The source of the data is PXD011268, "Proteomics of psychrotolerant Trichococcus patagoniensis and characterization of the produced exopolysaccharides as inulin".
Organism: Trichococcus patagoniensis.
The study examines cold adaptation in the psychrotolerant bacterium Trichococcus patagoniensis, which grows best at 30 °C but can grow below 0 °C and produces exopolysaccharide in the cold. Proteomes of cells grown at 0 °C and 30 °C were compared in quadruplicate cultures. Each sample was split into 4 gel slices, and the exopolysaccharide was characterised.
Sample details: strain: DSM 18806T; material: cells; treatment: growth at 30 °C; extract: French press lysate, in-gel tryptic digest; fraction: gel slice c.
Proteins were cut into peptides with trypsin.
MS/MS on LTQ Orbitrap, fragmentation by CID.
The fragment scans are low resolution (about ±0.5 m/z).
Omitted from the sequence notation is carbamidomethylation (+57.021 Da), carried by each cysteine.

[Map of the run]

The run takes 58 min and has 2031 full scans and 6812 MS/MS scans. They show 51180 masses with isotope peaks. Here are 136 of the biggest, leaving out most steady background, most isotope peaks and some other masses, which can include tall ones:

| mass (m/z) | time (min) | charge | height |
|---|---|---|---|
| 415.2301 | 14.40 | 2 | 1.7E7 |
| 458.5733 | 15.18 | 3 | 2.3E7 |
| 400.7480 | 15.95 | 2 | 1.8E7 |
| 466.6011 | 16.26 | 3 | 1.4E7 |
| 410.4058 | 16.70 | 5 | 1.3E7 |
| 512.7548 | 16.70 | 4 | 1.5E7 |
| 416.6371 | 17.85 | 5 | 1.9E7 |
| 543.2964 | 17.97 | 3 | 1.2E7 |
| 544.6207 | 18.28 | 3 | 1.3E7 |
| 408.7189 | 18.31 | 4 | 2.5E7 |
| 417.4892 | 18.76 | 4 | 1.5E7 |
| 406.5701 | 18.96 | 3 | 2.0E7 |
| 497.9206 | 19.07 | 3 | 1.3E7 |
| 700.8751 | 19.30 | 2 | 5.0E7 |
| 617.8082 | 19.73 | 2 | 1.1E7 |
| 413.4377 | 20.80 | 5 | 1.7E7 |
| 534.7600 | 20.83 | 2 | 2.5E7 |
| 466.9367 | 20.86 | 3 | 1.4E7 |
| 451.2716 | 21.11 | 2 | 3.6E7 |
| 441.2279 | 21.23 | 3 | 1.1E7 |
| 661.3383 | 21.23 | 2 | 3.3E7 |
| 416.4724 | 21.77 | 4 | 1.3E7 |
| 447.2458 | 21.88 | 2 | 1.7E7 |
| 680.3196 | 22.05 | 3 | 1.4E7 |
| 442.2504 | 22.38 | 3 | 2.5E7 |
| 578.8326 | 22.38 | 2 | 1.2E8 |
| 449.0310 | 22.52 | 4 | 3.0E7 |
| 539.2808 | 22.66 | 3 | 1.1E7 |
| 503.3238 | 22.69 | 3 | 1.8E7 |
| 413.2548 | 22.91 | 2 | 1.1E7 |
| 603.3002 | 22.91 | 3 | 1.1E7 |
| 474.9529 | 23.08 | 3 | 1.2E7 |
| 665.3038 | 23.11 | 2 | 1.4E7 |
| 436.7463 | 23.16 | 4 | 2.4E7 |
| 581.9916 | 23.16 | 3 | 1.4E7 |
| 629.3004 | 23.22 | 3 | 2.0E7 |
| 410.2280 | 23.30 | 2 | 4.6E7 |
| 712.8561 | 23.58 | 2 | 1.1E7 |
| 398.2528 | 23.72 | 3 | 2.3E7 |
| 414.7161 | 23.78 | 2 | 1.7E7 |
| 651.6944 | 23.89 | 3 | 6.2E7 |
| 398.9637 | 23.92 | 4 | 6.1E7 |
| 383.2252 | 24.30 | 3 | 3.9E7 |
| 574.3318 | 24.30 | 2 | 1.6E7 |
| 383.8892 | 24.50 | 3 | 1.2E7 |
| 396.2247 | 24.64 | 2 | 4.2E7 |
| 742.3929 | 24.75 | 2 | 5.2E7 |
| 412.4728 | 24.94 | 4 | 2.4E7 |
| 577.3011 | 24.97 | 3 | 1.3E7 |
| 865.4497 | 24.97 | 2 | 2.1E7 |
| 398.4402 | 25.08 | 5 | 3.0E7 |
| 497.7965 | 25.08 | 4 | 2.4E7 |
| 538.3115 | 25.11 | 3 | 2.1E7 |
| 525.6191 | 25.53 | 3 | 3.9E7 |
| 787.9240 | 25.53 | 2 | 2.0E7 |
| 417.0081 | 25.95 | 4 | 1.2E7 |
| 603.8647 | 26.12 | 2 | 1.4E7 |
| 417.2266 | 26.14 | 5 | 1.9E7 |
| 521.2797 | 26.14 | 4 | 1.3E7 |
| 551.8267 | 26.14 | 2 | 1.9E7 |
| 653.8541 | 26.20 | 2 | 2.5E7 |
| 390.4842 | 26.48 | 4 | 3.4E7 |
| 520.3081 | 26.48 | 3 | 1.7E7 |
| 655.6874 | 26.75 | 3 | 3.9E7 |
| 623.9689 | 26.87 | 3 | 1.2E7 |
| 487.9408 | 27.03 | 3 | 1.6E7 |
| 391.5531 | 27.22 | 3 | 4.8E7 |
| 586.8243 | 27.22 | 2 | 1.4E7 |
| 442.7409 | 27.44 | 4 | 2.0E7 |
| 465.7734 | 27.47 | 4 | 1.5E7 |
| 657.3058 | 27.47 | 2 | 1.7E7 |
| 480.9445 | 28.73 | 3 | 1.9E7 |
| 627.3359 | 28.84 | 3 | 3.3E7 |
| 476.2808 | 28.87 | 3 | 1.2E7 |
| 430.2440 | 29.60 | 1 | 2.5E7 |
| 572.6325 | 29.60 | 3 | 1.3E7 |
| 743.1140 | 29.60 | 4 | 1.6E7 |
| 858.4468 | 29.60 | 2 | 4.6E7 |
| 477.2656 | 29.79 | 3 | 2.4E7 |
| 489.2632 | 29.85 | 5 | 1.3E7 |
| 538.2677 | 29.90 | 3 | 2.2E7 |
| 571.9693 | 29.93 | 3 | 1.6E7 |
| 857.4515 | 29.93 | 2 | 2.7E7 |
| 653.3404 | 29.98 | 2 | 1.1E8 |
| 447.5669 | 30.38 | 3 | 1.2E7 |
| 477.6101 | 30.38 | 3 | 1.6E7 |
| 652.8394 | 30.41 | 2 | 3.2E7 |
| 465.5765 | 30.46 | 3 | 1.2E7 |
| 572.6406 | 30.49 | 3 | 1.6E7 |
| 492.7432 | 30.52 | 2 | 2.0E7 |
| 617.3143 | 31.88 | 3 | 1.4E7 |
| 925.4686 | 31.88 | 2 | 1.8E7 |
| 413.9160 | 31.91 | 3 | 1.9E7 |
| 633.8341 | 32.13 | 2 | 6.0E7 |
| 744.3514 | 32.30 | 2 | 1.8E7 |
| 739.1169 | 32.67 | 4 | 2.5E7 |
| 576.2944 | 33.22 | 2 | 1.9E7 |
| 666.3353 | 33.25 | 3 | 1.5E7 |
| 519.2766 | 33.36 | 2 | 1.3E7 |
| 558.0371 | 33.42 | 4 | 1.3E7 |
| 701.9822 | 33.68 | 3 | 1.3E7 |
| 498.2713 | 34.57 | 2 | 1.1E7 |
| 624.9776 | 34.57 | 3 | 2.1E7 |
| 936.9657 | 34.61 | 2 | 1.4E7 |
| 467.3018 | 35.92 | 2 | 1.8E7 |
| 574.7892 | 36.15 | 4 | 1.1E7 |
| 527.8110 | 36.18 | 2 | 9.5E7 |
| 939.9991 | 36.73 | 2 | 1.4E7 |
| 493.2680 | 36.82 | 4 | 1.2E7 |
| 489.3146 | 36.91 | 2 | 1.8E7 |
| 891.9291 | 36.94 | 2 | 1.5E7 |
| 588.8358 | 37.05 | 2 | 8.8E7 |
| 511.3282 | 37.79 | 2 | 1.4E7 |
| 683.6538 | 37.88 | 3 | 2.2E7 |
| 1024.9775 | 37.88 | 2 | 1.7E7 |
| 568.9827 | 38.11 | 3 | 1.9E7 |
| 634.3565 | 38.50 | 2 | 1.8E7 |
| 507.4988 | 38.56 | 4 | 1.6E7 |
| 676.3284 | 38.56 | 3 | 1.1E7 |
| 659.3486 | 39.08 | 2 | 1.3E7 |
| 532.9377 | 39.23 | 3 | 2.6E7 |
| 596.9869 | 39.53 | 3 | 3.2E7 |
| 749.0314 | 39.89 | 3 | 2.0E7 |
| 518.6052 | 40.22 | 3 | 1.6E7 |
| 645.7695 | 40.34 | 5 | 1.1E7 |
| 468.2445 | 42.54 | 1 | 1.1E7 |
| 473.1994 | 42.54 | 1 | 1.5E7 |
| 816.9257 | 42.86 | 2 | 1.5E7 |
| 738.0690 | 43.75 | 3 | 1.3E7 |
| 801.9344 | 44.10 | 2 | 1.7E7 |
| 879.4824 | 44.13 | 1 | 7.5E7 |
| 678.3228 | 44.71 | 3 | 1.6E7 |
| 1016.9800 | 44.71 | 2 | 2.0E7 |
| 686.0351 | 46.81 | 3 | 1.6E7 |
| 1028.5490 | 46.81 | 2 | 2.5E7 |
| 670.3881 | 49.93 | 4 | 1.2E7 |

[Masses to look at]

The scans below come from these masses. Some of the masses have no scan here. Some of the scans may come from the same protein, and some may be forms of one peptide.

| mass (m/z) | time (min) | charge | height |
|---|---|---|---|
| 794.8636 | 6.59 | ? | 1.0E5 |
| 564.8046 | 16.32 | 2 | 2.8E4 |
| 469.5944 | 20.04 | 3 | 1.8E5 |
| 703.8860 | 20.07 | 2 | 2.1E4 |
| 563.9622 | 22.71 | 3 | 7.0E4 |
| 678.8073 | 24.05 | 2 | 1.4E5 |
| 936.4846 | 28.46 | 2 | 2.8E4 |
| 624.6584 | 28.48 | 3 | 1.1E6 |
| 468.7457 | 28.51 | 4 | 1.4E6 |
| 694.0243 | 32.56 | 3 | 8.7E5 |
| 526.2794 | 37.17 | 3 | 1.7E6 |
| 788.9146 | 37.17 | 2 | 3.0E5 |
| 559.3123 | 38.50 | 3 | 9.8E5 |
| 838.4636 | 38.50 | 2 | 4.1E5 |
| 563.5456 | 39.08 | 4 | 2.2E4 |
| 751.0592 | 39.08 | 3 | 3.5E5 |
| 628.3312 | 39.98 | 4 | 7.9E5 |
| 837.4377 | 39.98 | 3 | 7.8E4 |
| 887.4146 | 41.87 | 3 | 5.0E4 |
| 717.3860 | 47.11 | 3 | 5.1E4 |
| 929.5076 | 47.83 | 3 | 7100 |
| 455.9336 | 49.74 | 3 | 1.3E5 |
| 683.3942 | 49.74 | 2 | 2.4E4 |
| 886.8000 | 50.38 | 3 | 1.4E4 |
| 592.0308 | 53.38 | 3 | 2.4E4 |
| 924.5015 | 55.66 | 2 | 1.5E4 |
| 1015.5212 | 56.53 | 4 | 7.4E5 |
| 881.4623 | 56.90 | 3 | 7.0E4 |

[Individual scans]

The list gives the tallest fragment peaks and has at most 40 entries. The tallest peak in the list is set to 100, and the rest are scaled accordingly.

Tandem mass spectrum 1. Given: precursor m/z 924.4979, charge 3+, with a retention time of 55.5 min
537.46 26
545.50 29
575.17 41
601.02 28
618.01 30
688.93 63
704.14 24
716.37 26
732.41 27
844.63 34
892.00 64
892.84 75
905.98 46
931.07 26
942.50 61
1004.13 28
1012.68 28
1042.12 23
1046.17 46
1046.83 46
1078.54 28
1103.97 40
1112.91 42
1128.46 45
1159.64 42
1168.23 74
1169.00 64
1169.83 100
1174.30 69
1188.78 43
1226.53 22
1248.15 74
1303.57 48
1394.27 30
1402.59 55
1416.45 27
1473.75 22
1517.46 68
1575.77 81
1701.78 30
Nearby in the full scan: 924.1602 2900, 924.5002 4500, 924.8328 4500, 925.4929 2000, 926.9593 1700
Potential peptides:
1. KFGDDPAIVGGIALLDDMPVTVIGTQK picked at isotope +1, highly likely, 90%
Protein: acetyl-CoA carboxytransferase (C8U37_10969, A0A2T5IKF8)
What each peak is:
- b(23)(2+), 1169.83
- y(25)(2+), 1248.15
- y(9), 942.50
- y(12), 1303.57
- y(11), 1188.78
- b(22)(2+), 1112.91
- b(8), 844.63
- b(20)-H2O(2+), 1004.13
- y(10)(2+), 537.46

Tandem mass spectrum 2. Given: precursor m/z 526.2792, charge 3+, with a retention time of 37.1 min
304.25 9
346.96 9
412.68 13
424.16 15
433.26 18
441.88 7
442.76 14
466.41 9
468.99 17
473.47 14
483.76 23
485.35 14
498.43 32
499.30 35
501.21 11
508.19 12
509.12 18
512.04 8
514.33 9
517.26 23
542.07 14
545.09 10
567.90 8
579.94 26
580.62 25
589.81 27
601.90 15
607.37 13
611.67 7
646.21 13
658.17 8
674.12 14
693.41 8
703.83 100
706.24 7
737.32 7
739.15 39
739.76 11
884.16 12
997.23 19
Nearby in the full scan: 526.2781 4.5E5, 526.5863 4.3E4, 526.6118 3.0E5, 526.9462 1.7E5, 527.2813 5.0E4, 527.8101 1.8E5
Potential peptides:
1. VADLLDKEIFEER, almost certain, 99%
Protein: Adenylosuccinate synthetase (purA, A0A2T5IIK4)
What each peak is:
- y(11)(2+), 703.83
- y(12)(2+), 739.15
- b(9)(2+), 499.30
- y(9)(2+), 589.81
- y(4), 579.94
- b(9), 997.23
- b(8)(2+), 442.76
- y(10)(2+), 646.21
- b(8), 884.16
- y(5)(2+), 346.96
- b(5), 512.04
- b(7)-H2O, 737.32

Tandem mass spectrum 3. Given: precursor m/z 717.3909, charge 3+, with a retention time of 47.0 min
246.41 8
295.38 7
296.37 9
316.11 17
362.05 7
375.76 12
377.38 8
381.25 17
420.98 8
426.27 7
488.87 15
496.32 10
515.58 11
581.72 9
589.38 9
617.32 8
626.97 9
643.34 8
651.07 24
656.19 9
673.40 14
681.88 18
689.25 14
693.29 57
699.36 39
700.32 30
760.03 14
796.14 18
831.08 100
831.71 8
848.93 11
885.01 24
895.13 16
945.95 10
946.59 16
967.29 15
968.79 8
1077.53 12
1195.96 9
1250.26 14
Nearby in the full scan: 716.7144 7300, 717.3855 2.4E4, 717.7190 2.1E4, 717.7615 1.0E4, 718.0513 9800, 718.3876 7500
Potential peptides: not identified

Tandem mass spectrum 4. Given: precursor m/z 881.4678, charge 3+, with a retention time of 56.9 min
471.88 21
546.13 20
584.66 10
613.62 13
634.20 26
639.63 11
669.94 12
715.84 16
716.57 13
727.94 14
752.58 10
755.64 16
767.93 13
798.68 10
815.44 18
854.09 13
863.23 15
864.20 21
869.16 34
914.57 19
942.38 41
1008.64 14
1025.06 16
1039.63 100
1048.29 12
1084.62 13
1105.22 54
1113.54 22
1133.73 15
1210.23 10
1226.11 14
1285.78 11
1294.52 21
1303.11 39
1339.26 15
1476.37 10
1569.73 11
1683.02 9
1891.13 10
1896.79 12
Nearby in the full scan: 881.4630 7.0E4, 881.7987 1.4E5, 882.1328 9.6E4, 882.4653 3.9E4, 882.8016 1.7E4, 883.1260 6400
Potential peptides:
1. FGDDPAIVGGIALLDDMPVTVIGTQK, highly likely, 90%
Protein: acetyl-CoA carboxytransferase (C8U37_10969, A0A2T5IKF8)
What each peak is:
- b(21)-H2O(2+), 1039.63
- y(9), 942.38
- b(12), 1113.54
- y(9)(2+), 471.88
- y(5), 546.13
- y(18)(2+), 914.57
- b(8), 815.44
- b(15)(2+), 727.94
- b(13)(2+), 613.62
- b(19), 1896.79
- b(16), 1569.73

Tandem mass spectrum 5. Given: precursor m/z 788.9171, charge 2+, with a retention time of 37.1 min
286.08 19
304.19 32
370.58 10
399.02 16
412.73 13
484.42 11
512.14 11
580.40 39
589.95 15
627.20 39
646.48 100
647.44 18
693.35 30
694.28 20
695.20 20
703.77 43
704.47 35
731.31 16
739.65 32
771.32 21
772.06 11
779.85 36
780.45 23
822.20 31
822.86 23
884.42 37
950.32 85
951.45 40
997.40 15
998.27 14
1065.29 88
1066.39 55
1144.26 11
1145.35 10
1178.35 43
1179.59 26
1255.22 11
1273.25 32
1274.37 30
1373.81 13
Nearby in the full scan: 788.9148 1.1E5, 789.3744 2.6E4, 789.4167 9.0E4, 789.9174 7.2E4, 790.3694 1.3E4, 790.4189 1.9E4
The same neutral mass as scan 2, at another charge and at about the same time. Shared peaks include that scan's b(5), b(8), b(9), y(4), y(9)(2+), y(10)(2+) and y(11)(2+).
Potential peptides:
1. VADLLDKEIFEER, almost certain, 99%
Protein: Adenylosuccinate synthetase (purA, A0A2T5IIK4)
What each peak is:
- y(10)(2+), 646.48
- y(8), 1065.29
- y(7), 950.32
- y(8) isotope, 1066.39
- y(9), 1178.35
- y(11)(2+), 703.77
- y(7) isotope, 951.45
- b(6), 627.20
- y(4), 580.40
- b(8), 884.42
- prec-H2O(2+), 779.85
- y(2), 304.19
- y(12)(2+), 739.65
- y(6), 822.20
- y(5), 693.35
- b(3), 286.08
- b(4), 399.02
- b(9), 997.40
- y(9)(2+), 589.95
- b(5), 512.14

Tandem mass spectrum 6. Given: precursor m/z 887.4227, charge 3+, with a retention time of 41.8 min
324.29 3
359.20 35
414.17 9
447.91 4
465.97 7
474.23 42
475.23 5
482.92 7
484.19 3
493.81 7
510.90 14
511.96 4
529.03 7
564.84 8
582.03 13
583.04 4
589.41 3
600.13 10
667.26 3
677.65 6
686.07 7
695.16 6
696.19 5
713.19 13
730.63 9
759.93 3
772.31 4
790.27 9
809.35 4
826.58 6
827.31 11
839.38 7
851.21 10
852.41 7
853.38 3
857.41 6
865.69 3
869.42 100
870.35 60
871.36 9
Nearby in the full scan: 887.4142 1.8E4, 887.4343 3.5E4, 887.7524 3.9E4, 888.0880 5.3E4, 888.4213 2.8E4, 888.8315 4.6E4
Potential peptides:
1. FNRPIVTFINTSGAFCDVDSEDR, about even, 60%
2. something unlisted, about even, 40%
Protein: acetyl-CoA carboxytransferase (C8U37_10969, A0A2T5IKF8), if the peptide is right
What each peak is:
- b(14)(2+), 759.93

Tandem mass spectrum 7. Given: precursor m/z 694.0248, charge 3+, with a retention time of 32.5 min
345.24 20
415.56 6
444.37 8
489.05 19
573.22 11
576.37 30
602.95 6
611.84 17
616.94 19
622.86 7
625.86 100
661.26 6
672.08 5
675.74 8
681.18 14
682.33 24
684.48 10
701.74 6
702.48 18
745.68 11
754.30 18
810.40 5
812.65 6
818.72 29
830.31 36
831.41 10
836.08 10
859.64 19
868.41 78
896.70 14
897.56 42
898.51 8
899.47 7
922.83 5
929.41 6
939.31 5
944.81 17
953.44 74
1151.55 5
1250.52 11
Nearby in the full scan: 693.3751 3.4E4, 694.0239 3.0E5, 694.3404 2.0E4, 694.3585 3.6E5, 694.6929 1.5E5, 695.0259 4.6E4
Potential peptides:
1. AGHPNVIFSGGNVQEEVGLR, almost certain, 99%
Protein: Putative aminopeptidase FrvX (C8U37_10167, A0A2T5IQY4)
What each peak is:
- b(13)(2+), 625.86
- b(17)(2+), 868.41
- b(19)(2+), 953.44
- y(7), 830.31
- b(12)(2+) or b(6), 576.37
- b(16)(2+), 818.72
- y(3) or b(7)(2+), 345.24
- b(13)-H2O(2+), 616.94
- y(16)(2+) or b(17)-H2O(2+), 859.64
- y(6), 702.48
- b(15)(2+), 754.30
- b(19)-H2O(2+) or b(19)-NH3(2+), 944.81
- b(18)(2+), 896.70
- b(14)-H2O(2+) or b(14)-NH3(2+), 681.18
- b(15)-H2O(2+) or b(15)-NH3(2+), 745.68
- b(13), 1250.52
- y(5), 573.22
- y(7) isotope, 831.41
- y(4), 444.37
- y(12)(2+), 622.86
- y(7)(2+), 415.56
- a(7), 661.26
- y(8), 929.41
- b(12), 1151.55

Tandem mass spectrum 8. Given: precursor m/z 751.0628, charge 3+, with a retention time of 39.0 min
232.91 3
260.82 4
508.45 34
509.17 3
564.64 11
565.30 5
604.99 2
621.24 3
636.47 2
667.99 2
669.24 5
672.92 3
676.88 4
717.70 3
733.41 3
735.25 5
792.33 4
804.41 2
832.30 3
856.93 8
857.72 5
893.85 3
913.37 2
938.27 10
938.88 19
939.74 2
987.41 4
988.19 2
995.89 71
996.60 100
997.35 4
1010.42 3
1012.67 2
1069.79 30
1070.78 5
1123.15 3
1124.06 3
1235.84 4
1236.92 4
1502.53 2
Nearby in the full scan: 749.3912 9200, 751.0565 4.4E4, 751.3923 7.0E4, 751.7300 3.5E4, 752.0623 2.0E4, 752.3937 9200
Potential peptides:
1. IFDYEDVQLIPNKSVVESR, almost certain, 99%
Protein: GMP reductase (guaC, A0A2T5IK28)
What each peak is:
- y(17)(2+), 995.89
- y(9)(2+), 508.45
- y(18)(2+), 1069.79
- y(16)(2+), 938.88
- y(10)(2+), 564.64
- y(15)(2+), 856.93
- b(2), 260.82
- y(9)-H2O, 997.35
- y(14)(2+), 792.33
- b(9), 1123.15
- a(2), 232.91
- b(9) isotope, 1124.06
- y(11)(2+), 621.24
- b(5), 667.99

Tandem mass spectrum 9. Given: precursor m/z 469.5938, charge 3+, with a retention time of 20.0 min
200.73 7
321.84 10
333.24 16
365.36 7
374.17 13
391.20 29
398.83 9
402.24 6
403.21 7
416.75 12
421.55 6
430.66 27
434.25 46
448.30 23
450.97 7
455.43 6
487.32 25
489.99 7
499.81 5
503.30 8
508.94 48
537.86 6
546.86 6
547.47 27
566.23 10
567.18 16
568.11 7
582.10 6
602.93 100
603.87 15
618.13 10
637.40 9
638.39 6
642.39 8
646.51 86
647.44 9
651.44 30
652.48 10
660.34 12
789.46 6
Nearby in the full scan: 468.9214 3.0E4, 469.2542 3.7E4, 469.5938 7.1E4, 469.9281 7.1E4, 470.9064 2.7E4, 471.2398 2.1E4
Potential peptides:
1. M(ox)KDVKEIITSAR, almost certain, 99%
Protein: acetyl-CoA carboxytransferase (C8U37_10969, A0A2T5IKF8)
What each peak is:
- y(9)(2+), 508.94
- y(4), 434.25
- b(3), 391.20
- b(7)(2+), 430.66
- y(5), 547.47
- b(8)(2+), 487.32
- y(3), 333.24
- b(6)(2+) or b(3)-NH3, 374.17
- y(6), 660.34
- y(6)-H2O(2+), 321.84
- y(10)(2+), 566.23
- y(6)-H2O, 642.39
- b(6)-H2O(2+), 365.36
- y(7), 789.46
- b(9)(2+), 537.86
- y(9)-H2O(2+), 499.81

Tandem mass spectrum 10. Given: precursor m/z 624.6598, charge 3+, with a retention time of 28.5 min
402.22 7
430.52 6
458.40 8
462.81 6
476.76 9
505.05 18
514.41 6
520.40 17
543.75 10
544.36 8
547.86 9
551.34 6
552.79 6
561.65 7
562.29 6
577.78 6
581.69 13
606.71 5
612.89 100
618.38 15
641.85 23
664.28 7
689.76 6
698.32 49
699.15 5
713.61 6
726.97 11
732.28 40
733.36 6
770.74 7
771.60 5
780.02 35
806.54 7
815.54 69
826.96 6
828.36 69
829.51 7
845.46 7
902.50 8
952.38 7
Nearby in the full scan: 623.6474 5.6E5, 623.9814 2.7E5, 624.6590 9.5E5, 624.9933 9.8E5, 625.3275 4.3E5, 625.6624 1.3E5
Potential peptides:
1. ELAYLKDHGINTDNLR, almost certain, 99%
Protein: Adenylosuccinate synthetase (purA, A0A2T5IIK4)
What each peak is:
- y(14)(2+), 815.54
- y(7)-NH3, 828.36
- y(12)(2+), 698.32
- y(6), 732.28
- y(13)(2+), 780.02
- y(11)(2+), 641.85
- y(9)(2+) or y(13)(3+), 520.40
- y(5), 618.38
- y(15)(3+), 581.69
- b(13)-H2O(2+), 726.97
- b(8)-H2O(2+), 476.76
- y(8), 902.50
- y(14)(3+), 544.36
- y(3), 402.22
- y(7)-NH3 isotope, 829.51
- y(7), 845.46
- y(10)(2+), 577.78
- y(6) isotope, 733.36

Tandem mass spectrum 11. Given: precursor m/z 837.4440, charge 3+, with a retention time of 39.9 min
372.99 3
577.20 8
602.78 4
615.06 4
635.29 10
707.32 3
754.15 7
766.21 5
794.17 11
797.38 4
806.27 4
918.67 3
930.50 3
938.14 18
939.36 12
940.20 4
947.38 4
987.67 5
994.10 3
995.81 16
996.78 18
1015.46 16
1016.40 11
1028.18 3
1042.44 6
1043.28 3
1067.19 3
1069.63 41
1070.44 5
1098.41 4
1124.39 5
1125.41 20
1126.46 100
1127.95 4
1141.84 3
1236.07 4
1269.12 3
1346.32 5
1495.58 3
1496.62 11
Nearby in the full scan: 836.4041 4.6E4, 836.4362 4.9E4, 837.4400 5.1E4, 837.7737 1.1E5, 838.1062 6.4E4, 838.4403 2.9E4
Potential peptides:
1. MKIFDYEDVQLIPNKSVVESR, almost certain, 99%
Protein: GMP reductase (guaC, A0A2T5IK28)
What each peak is:
- y(19)(2+), 1126.46
- y(18)(2+), 1069.63
- b(19)(2+), 1125.41
- y(16)(2+), 938.14
- y(17)(2+), 995.81
- y(9), 1015.46
- y(20)(3+), 794.17
- y(9) isotope, 1016.40
- b(5) or b(10)(2+), 635.29
- b(8), 1042.44
- b(9)-NH3, 1124.39
- b(12), 1495.58
- b(8) isotope, 1043.28

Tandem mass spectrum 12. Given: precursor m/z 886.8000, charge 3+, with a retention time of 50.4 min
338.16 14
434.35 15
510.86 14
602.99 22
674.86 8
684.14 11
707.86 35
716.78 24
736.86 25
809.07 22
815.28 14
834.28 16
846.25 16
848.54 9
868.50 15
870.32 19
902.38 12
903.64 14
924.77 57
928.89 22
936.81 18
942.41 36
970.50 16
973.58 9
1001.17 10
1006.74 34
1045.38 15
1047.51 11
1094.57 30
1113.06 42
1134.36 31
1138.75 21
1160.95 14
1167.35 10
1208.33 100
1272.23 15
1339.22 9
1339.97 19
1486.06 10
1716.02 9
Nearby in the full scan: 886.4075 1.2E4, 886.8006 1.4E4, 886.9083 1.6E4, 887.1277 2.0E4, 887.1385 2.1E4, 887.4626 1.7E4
Potential peptides:
1. FGDDPAIVGGIALLDDM(ox)PVTVIGTQK, highly likely, 90%
Protein: acetyl-CoA carboxytransferase (C8U37_10969, A0A2T5IKF8)
What each peak is:
- y(22)(2+), 1113.06
- y(9), 942.41
- y(13)-H2O(2+), 707.86
- y(13)(2+), 716.78
- y(11)(2+) or b(6), 602.99
- y(15)(2+), 809.07
- b(14), 1339.97
- b(8), 815.28

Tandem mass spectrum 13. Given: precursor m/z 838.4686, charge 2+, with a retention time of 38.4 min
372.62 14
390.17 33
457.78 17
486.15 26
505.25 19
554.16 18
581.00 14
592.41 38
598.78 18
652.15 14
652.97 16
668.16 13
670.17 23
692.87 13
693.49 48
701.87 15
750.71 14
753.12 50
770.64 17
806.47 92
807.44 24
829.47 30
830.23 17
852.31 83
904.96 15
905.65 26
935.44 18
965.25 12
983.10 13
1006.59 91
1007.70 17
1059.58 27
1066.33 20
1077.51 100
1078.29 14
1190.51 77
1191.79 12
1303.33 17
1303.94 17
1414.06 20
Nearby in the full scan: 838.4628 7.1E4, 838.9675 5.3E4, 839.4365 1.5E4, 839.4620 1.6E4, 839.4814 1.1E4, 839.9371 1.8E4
Potential peptides:
1. SGEVLLATVLTSDKSR, almost certain, 99%
Protein: Uncharacterized protein (C8U37_12048, A0A2T5IDB9)
What each peak is:
- y(10), 1077.51
- y(7), 806.47
- y(9), 1006.59
- b(9)-H2O, 852.31
- y(11), 1190.51
- y(6), 693.49
- y(5), 592.41
- y(3), 390.17
- prec-H2O(2+), 829.47
- y(10)-H2O, 1059.58
- y(8), 905.65
- b(5), 486.15
- y(7) isotope, 807.44
- b(7), 670.17
- y(4), 505.25
- y(9) isotope, 1007.70
- y(12), 1303.94
- y(13)(2+), 701.87
- b(7)-H2O or y(12)(2+), 652.15

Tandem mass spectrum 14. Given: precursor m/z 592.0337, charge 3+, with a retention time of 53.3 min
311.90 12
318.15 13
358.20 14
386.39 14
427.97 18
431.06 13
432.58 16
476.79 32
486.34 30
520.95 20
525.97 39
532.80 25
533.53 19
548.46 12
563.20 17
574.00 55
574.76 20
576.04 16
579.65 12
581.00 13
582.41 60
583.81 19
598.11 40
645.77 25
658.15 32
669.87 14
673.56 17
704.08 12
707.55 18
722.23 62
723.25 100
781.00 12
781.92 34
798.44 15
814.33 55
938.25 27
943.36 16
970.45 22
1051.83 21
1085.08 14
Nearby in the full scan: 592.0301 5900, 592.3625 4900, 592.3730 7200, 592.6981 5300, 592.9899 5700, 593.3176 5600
Potential peptides:
1. SKLVGILGLGIFGSTIAK, almost certain, 99%
Protein: Trk system potassium uptake protein TrkA (C8U37_11844, A0A2T5IEH2)
What each peak is:
- y(7) or y(15)(2+), 723.25
- b(15)(2+), 722.23
- b(17)(2+), 814.33
- b(6), 598.11
- b(11)(2+), 525.97
- b(10), 938.25
- y(13)(2+), 645.77
- b(4), 427.97
- y(14)(2+), 673.56
- y(6), 576.04
- b(3)-NH3, 311.90

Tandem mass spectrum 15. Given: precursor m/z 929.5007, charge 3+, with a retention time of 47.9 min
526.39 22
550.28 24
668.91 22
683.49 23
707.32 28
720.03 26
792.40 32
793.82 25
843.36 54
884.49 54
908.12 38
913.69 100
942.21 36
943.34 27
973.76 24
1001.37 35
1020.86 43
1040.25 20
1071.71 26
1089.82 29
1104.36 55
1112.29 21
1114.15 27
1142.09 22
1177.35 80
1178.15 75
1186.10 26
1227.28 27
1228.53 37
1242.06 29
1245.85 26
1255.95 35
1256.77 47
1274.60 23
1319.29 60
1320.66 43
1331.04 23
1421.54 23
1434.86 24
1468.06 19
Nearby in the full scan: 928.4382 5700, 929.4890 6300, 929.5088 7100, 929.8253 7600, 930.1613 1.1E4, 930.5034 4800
Potential peptides:
1. KFGDDPAIVGGIALLDDM(ox)PVTVIGTQK, almost certain, 99%
Protein: acetyl-CoA carboxytransferase (C8U37_10969, A0A2T5IKF8)
What each peak is:
- b(23)(2+), 1177.35
- y(12), 1319.29
- b(25)(2+), 1256.77
- b(20)(2+), 1020.86
- b(26)(2+), 1320.66
- y(9), 942.21
- y(25)(2+), 1255.95
- b(16)(2+), 792.40
- y(24)(2+), 1227.28
- b(21)(2+), 1071.71
- b(14)-H2O(2+), 668.91
- b(11)-NH3, 1040.25

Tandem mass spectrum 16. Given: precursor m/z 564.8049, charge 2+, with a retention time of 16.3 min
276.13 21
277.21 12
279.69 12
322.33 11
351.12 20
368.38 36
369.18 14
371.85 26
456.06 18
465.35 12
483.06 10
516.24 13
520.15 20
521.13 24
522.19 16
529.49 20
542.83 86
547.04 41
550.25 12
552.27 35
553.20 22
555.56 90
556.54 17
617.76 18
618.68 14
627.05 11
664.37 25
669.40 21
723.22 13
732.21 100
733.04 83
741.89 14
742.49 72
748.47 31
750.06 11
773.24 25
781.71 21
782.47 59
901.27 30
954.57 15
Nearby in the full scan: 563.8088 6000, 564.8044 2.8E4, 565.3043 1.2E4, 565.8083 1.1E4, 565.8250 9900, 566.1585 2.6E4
Potential peptides:
1. EVSAPGQVSVR, less likely, 35%
2. AVDKPAGEVSR, less likely, 10%
3. something unlisted, about even, 55%
Protein: 3-dehydroquinate dehydratase (aroD, A0A2T5ID89), if the peptide is right
What each peak is (top candidate):
- prec-H2O(2+), 555.56
- y(7), 742.49
- y(7)(2+), 371.85
- b(7), 669.40
- b(10), 954.57

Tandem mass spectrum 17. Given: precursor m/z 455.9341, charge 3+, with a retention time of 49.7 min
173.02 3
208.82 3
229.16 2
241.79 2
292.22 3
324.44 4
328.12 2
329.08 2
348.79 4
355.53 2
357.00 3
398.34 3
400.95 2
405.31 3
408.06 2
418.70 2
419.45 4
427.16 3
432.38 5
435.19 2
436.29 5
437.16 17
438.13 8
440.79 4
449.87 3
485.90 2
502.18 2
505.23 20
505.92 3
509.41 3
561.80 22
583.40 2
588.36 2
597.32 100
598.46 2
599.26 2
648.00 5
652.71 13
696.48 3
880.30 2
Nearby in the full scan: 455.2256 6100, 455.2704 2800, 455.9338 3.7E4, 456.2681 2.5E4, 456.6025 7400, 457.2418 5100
Potential peptides:
1. ATAIEALLTHLGR, almost certain, 99%
Protein: Cof subfamily protein (Haloacid dehalogenase superfamily) (C8U37_1161, A0A2T5IFP3)
What each peak is:
- y(11)(2+), 597.32
- y(10)(2+), 561.80
- y(9)(2+), 505.23
- y(12)(2+), 648.00
- y(8)(2+), 440.79
- y(6)(2+), 348.79
- b(2), 173.02
- y(5)(2+), 292.22
- y(7)(2+), 405.31
- y(6), 696.48
- y(4)(2+), 241.79
- y(3)-NH3, 328.12
- y(5), 583.40

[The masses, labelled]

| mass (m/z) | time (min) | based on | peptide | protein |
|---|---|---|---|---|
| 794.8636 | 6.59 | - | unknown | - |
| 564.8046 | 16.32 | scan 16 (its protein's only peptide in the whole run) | EVSAPGQVSVR (only a guess) | aroD, if the peptide is right (rests on one peptide) |
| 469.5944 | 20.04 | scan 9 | M(ox)KDVKEIITSAR | acetyl-CoA carboxytransferase (A0A2T5IKF8) |
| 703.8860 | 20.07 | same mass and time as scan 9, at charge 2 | M(ox)KDVKEIITSAR | acetyl-CoA carboxytransferase (A0A2T5IKF8) |
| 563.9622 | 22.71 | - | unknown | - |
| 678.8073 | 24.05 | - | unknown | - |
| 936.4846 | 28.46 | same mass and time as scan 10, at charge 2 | ELAYLKDHGINTDNLR | purA |
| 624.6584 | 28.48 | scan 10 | ELAYLKDHGINTDNLR | purA |
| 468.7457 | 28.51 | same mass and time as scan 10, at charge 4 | ELAYLKDHGINTDNLR | purA |
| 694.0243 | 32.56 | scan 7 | AGHPNVIFSGGNVQEEVGLR | Putative aminopeptidase FrvX (A0A2T5IQY4) |
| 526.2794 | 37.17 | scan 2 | VADLLDKEIFEER | purA |
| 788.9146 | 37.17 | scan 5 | VADLLDKEIFEER | purA |
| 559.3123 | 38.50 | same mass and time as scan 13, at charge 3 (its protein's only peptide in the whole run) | SGEVLLATVLTSDKSR | Uncharacterized protein (A0A2T5IDB9) (rests on one peptide) |
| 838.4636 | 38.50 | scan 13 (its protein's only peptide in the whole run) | SGEVLLATVLTSDKSR | Uncharacterized protein (A0A2T5IDB9) (rests on one peptide) |
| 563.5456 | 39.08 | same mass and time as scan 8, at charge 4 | IFDYEDVQLIPNKSVVESR | guaC |
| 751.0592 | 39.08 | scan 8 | IFDYEDVQLIPNKSVVESR | guaC |
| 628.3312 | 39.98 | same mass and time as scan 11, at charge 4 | MKIFDYEDVQLIPNKSVVESR | guaC |
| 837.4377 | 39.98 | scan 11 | MKIFDYEDVQLIPNKSVVESR | guaC |
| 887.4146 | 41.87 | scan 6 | FNRPIVTFINTSGAFCDVDSEDR (uncertain) | acetyl-CoA carboxytransferase (A0A2T5IKF8), if the peptide is right |
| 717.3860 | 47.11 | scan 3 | unknown | - |
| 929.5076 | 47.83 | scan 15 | KFGDDPAIVGGIALLDDM(ox)PVTVIGTQK | acetyl-CoA carboxytransferase (A0A2T5IKF8) |
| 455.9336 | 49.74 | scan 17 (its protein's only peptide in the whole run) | ATAIEALLTHLGR | Cof subfamily protein (Haloacid dehalogenase superfamily) (A0A2T5IFP3) (rests on one peptide) |
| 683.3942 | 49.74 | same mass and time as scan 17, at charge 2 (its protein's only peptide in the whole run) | ATAIEALLTHLGR | Cof subfamily protein (Haloacid dehalogenase superfamily) (A0A2T5IFP3) (rests on one peptide) |
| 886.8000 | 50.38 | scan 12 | FGDDPAIVGGIALLDDM(ox)PVTVIGTQK | acetyl-CoA carboxytransferase (A0A2T5IKF8) |
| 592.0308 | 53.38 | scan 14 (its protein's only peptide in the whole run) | SKLVGILGLGIFGSTIAK | Trk system potassium uptake protein TrkA (A0A2T5IEH2) (rests on one peptide) |
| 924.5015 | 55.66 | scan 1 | KFGDDPAIVGGIALLDDMPVTVIGTQK picked at isotope +1 | acetyl-CoA carboxytransferase (A0A2T5IKF8) |
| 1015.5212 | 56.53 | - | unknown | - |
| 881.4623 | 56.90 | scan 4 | FGDDPAIVGGIALLDDMPVTVIGTQK | acetyl-CoA carboxytransferase (A0A2T5IKF8) |

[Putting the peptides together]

- Scans 1, 4, 9, 12 and 15: 3 peptides of acetyl-CoA carboxytransferase (C8U37_10969, A0A2T5IKF8). These scans cover residues 1-12 and 38-64 of its 260 residues. Scan 6 may belong here too.
- Scans 2, 5 and 10: 2 peptides of Adenylosuccinate synthetase (purA, A0A2T5IIK4). These scans cover residues 82-97 and 147-159 of its 287 residues.
- Scans 8 and 11: 2 peptides of GMP reductase (guaC, A0A2T5IK28). These scans cover residues 1-21 of its 343 residues.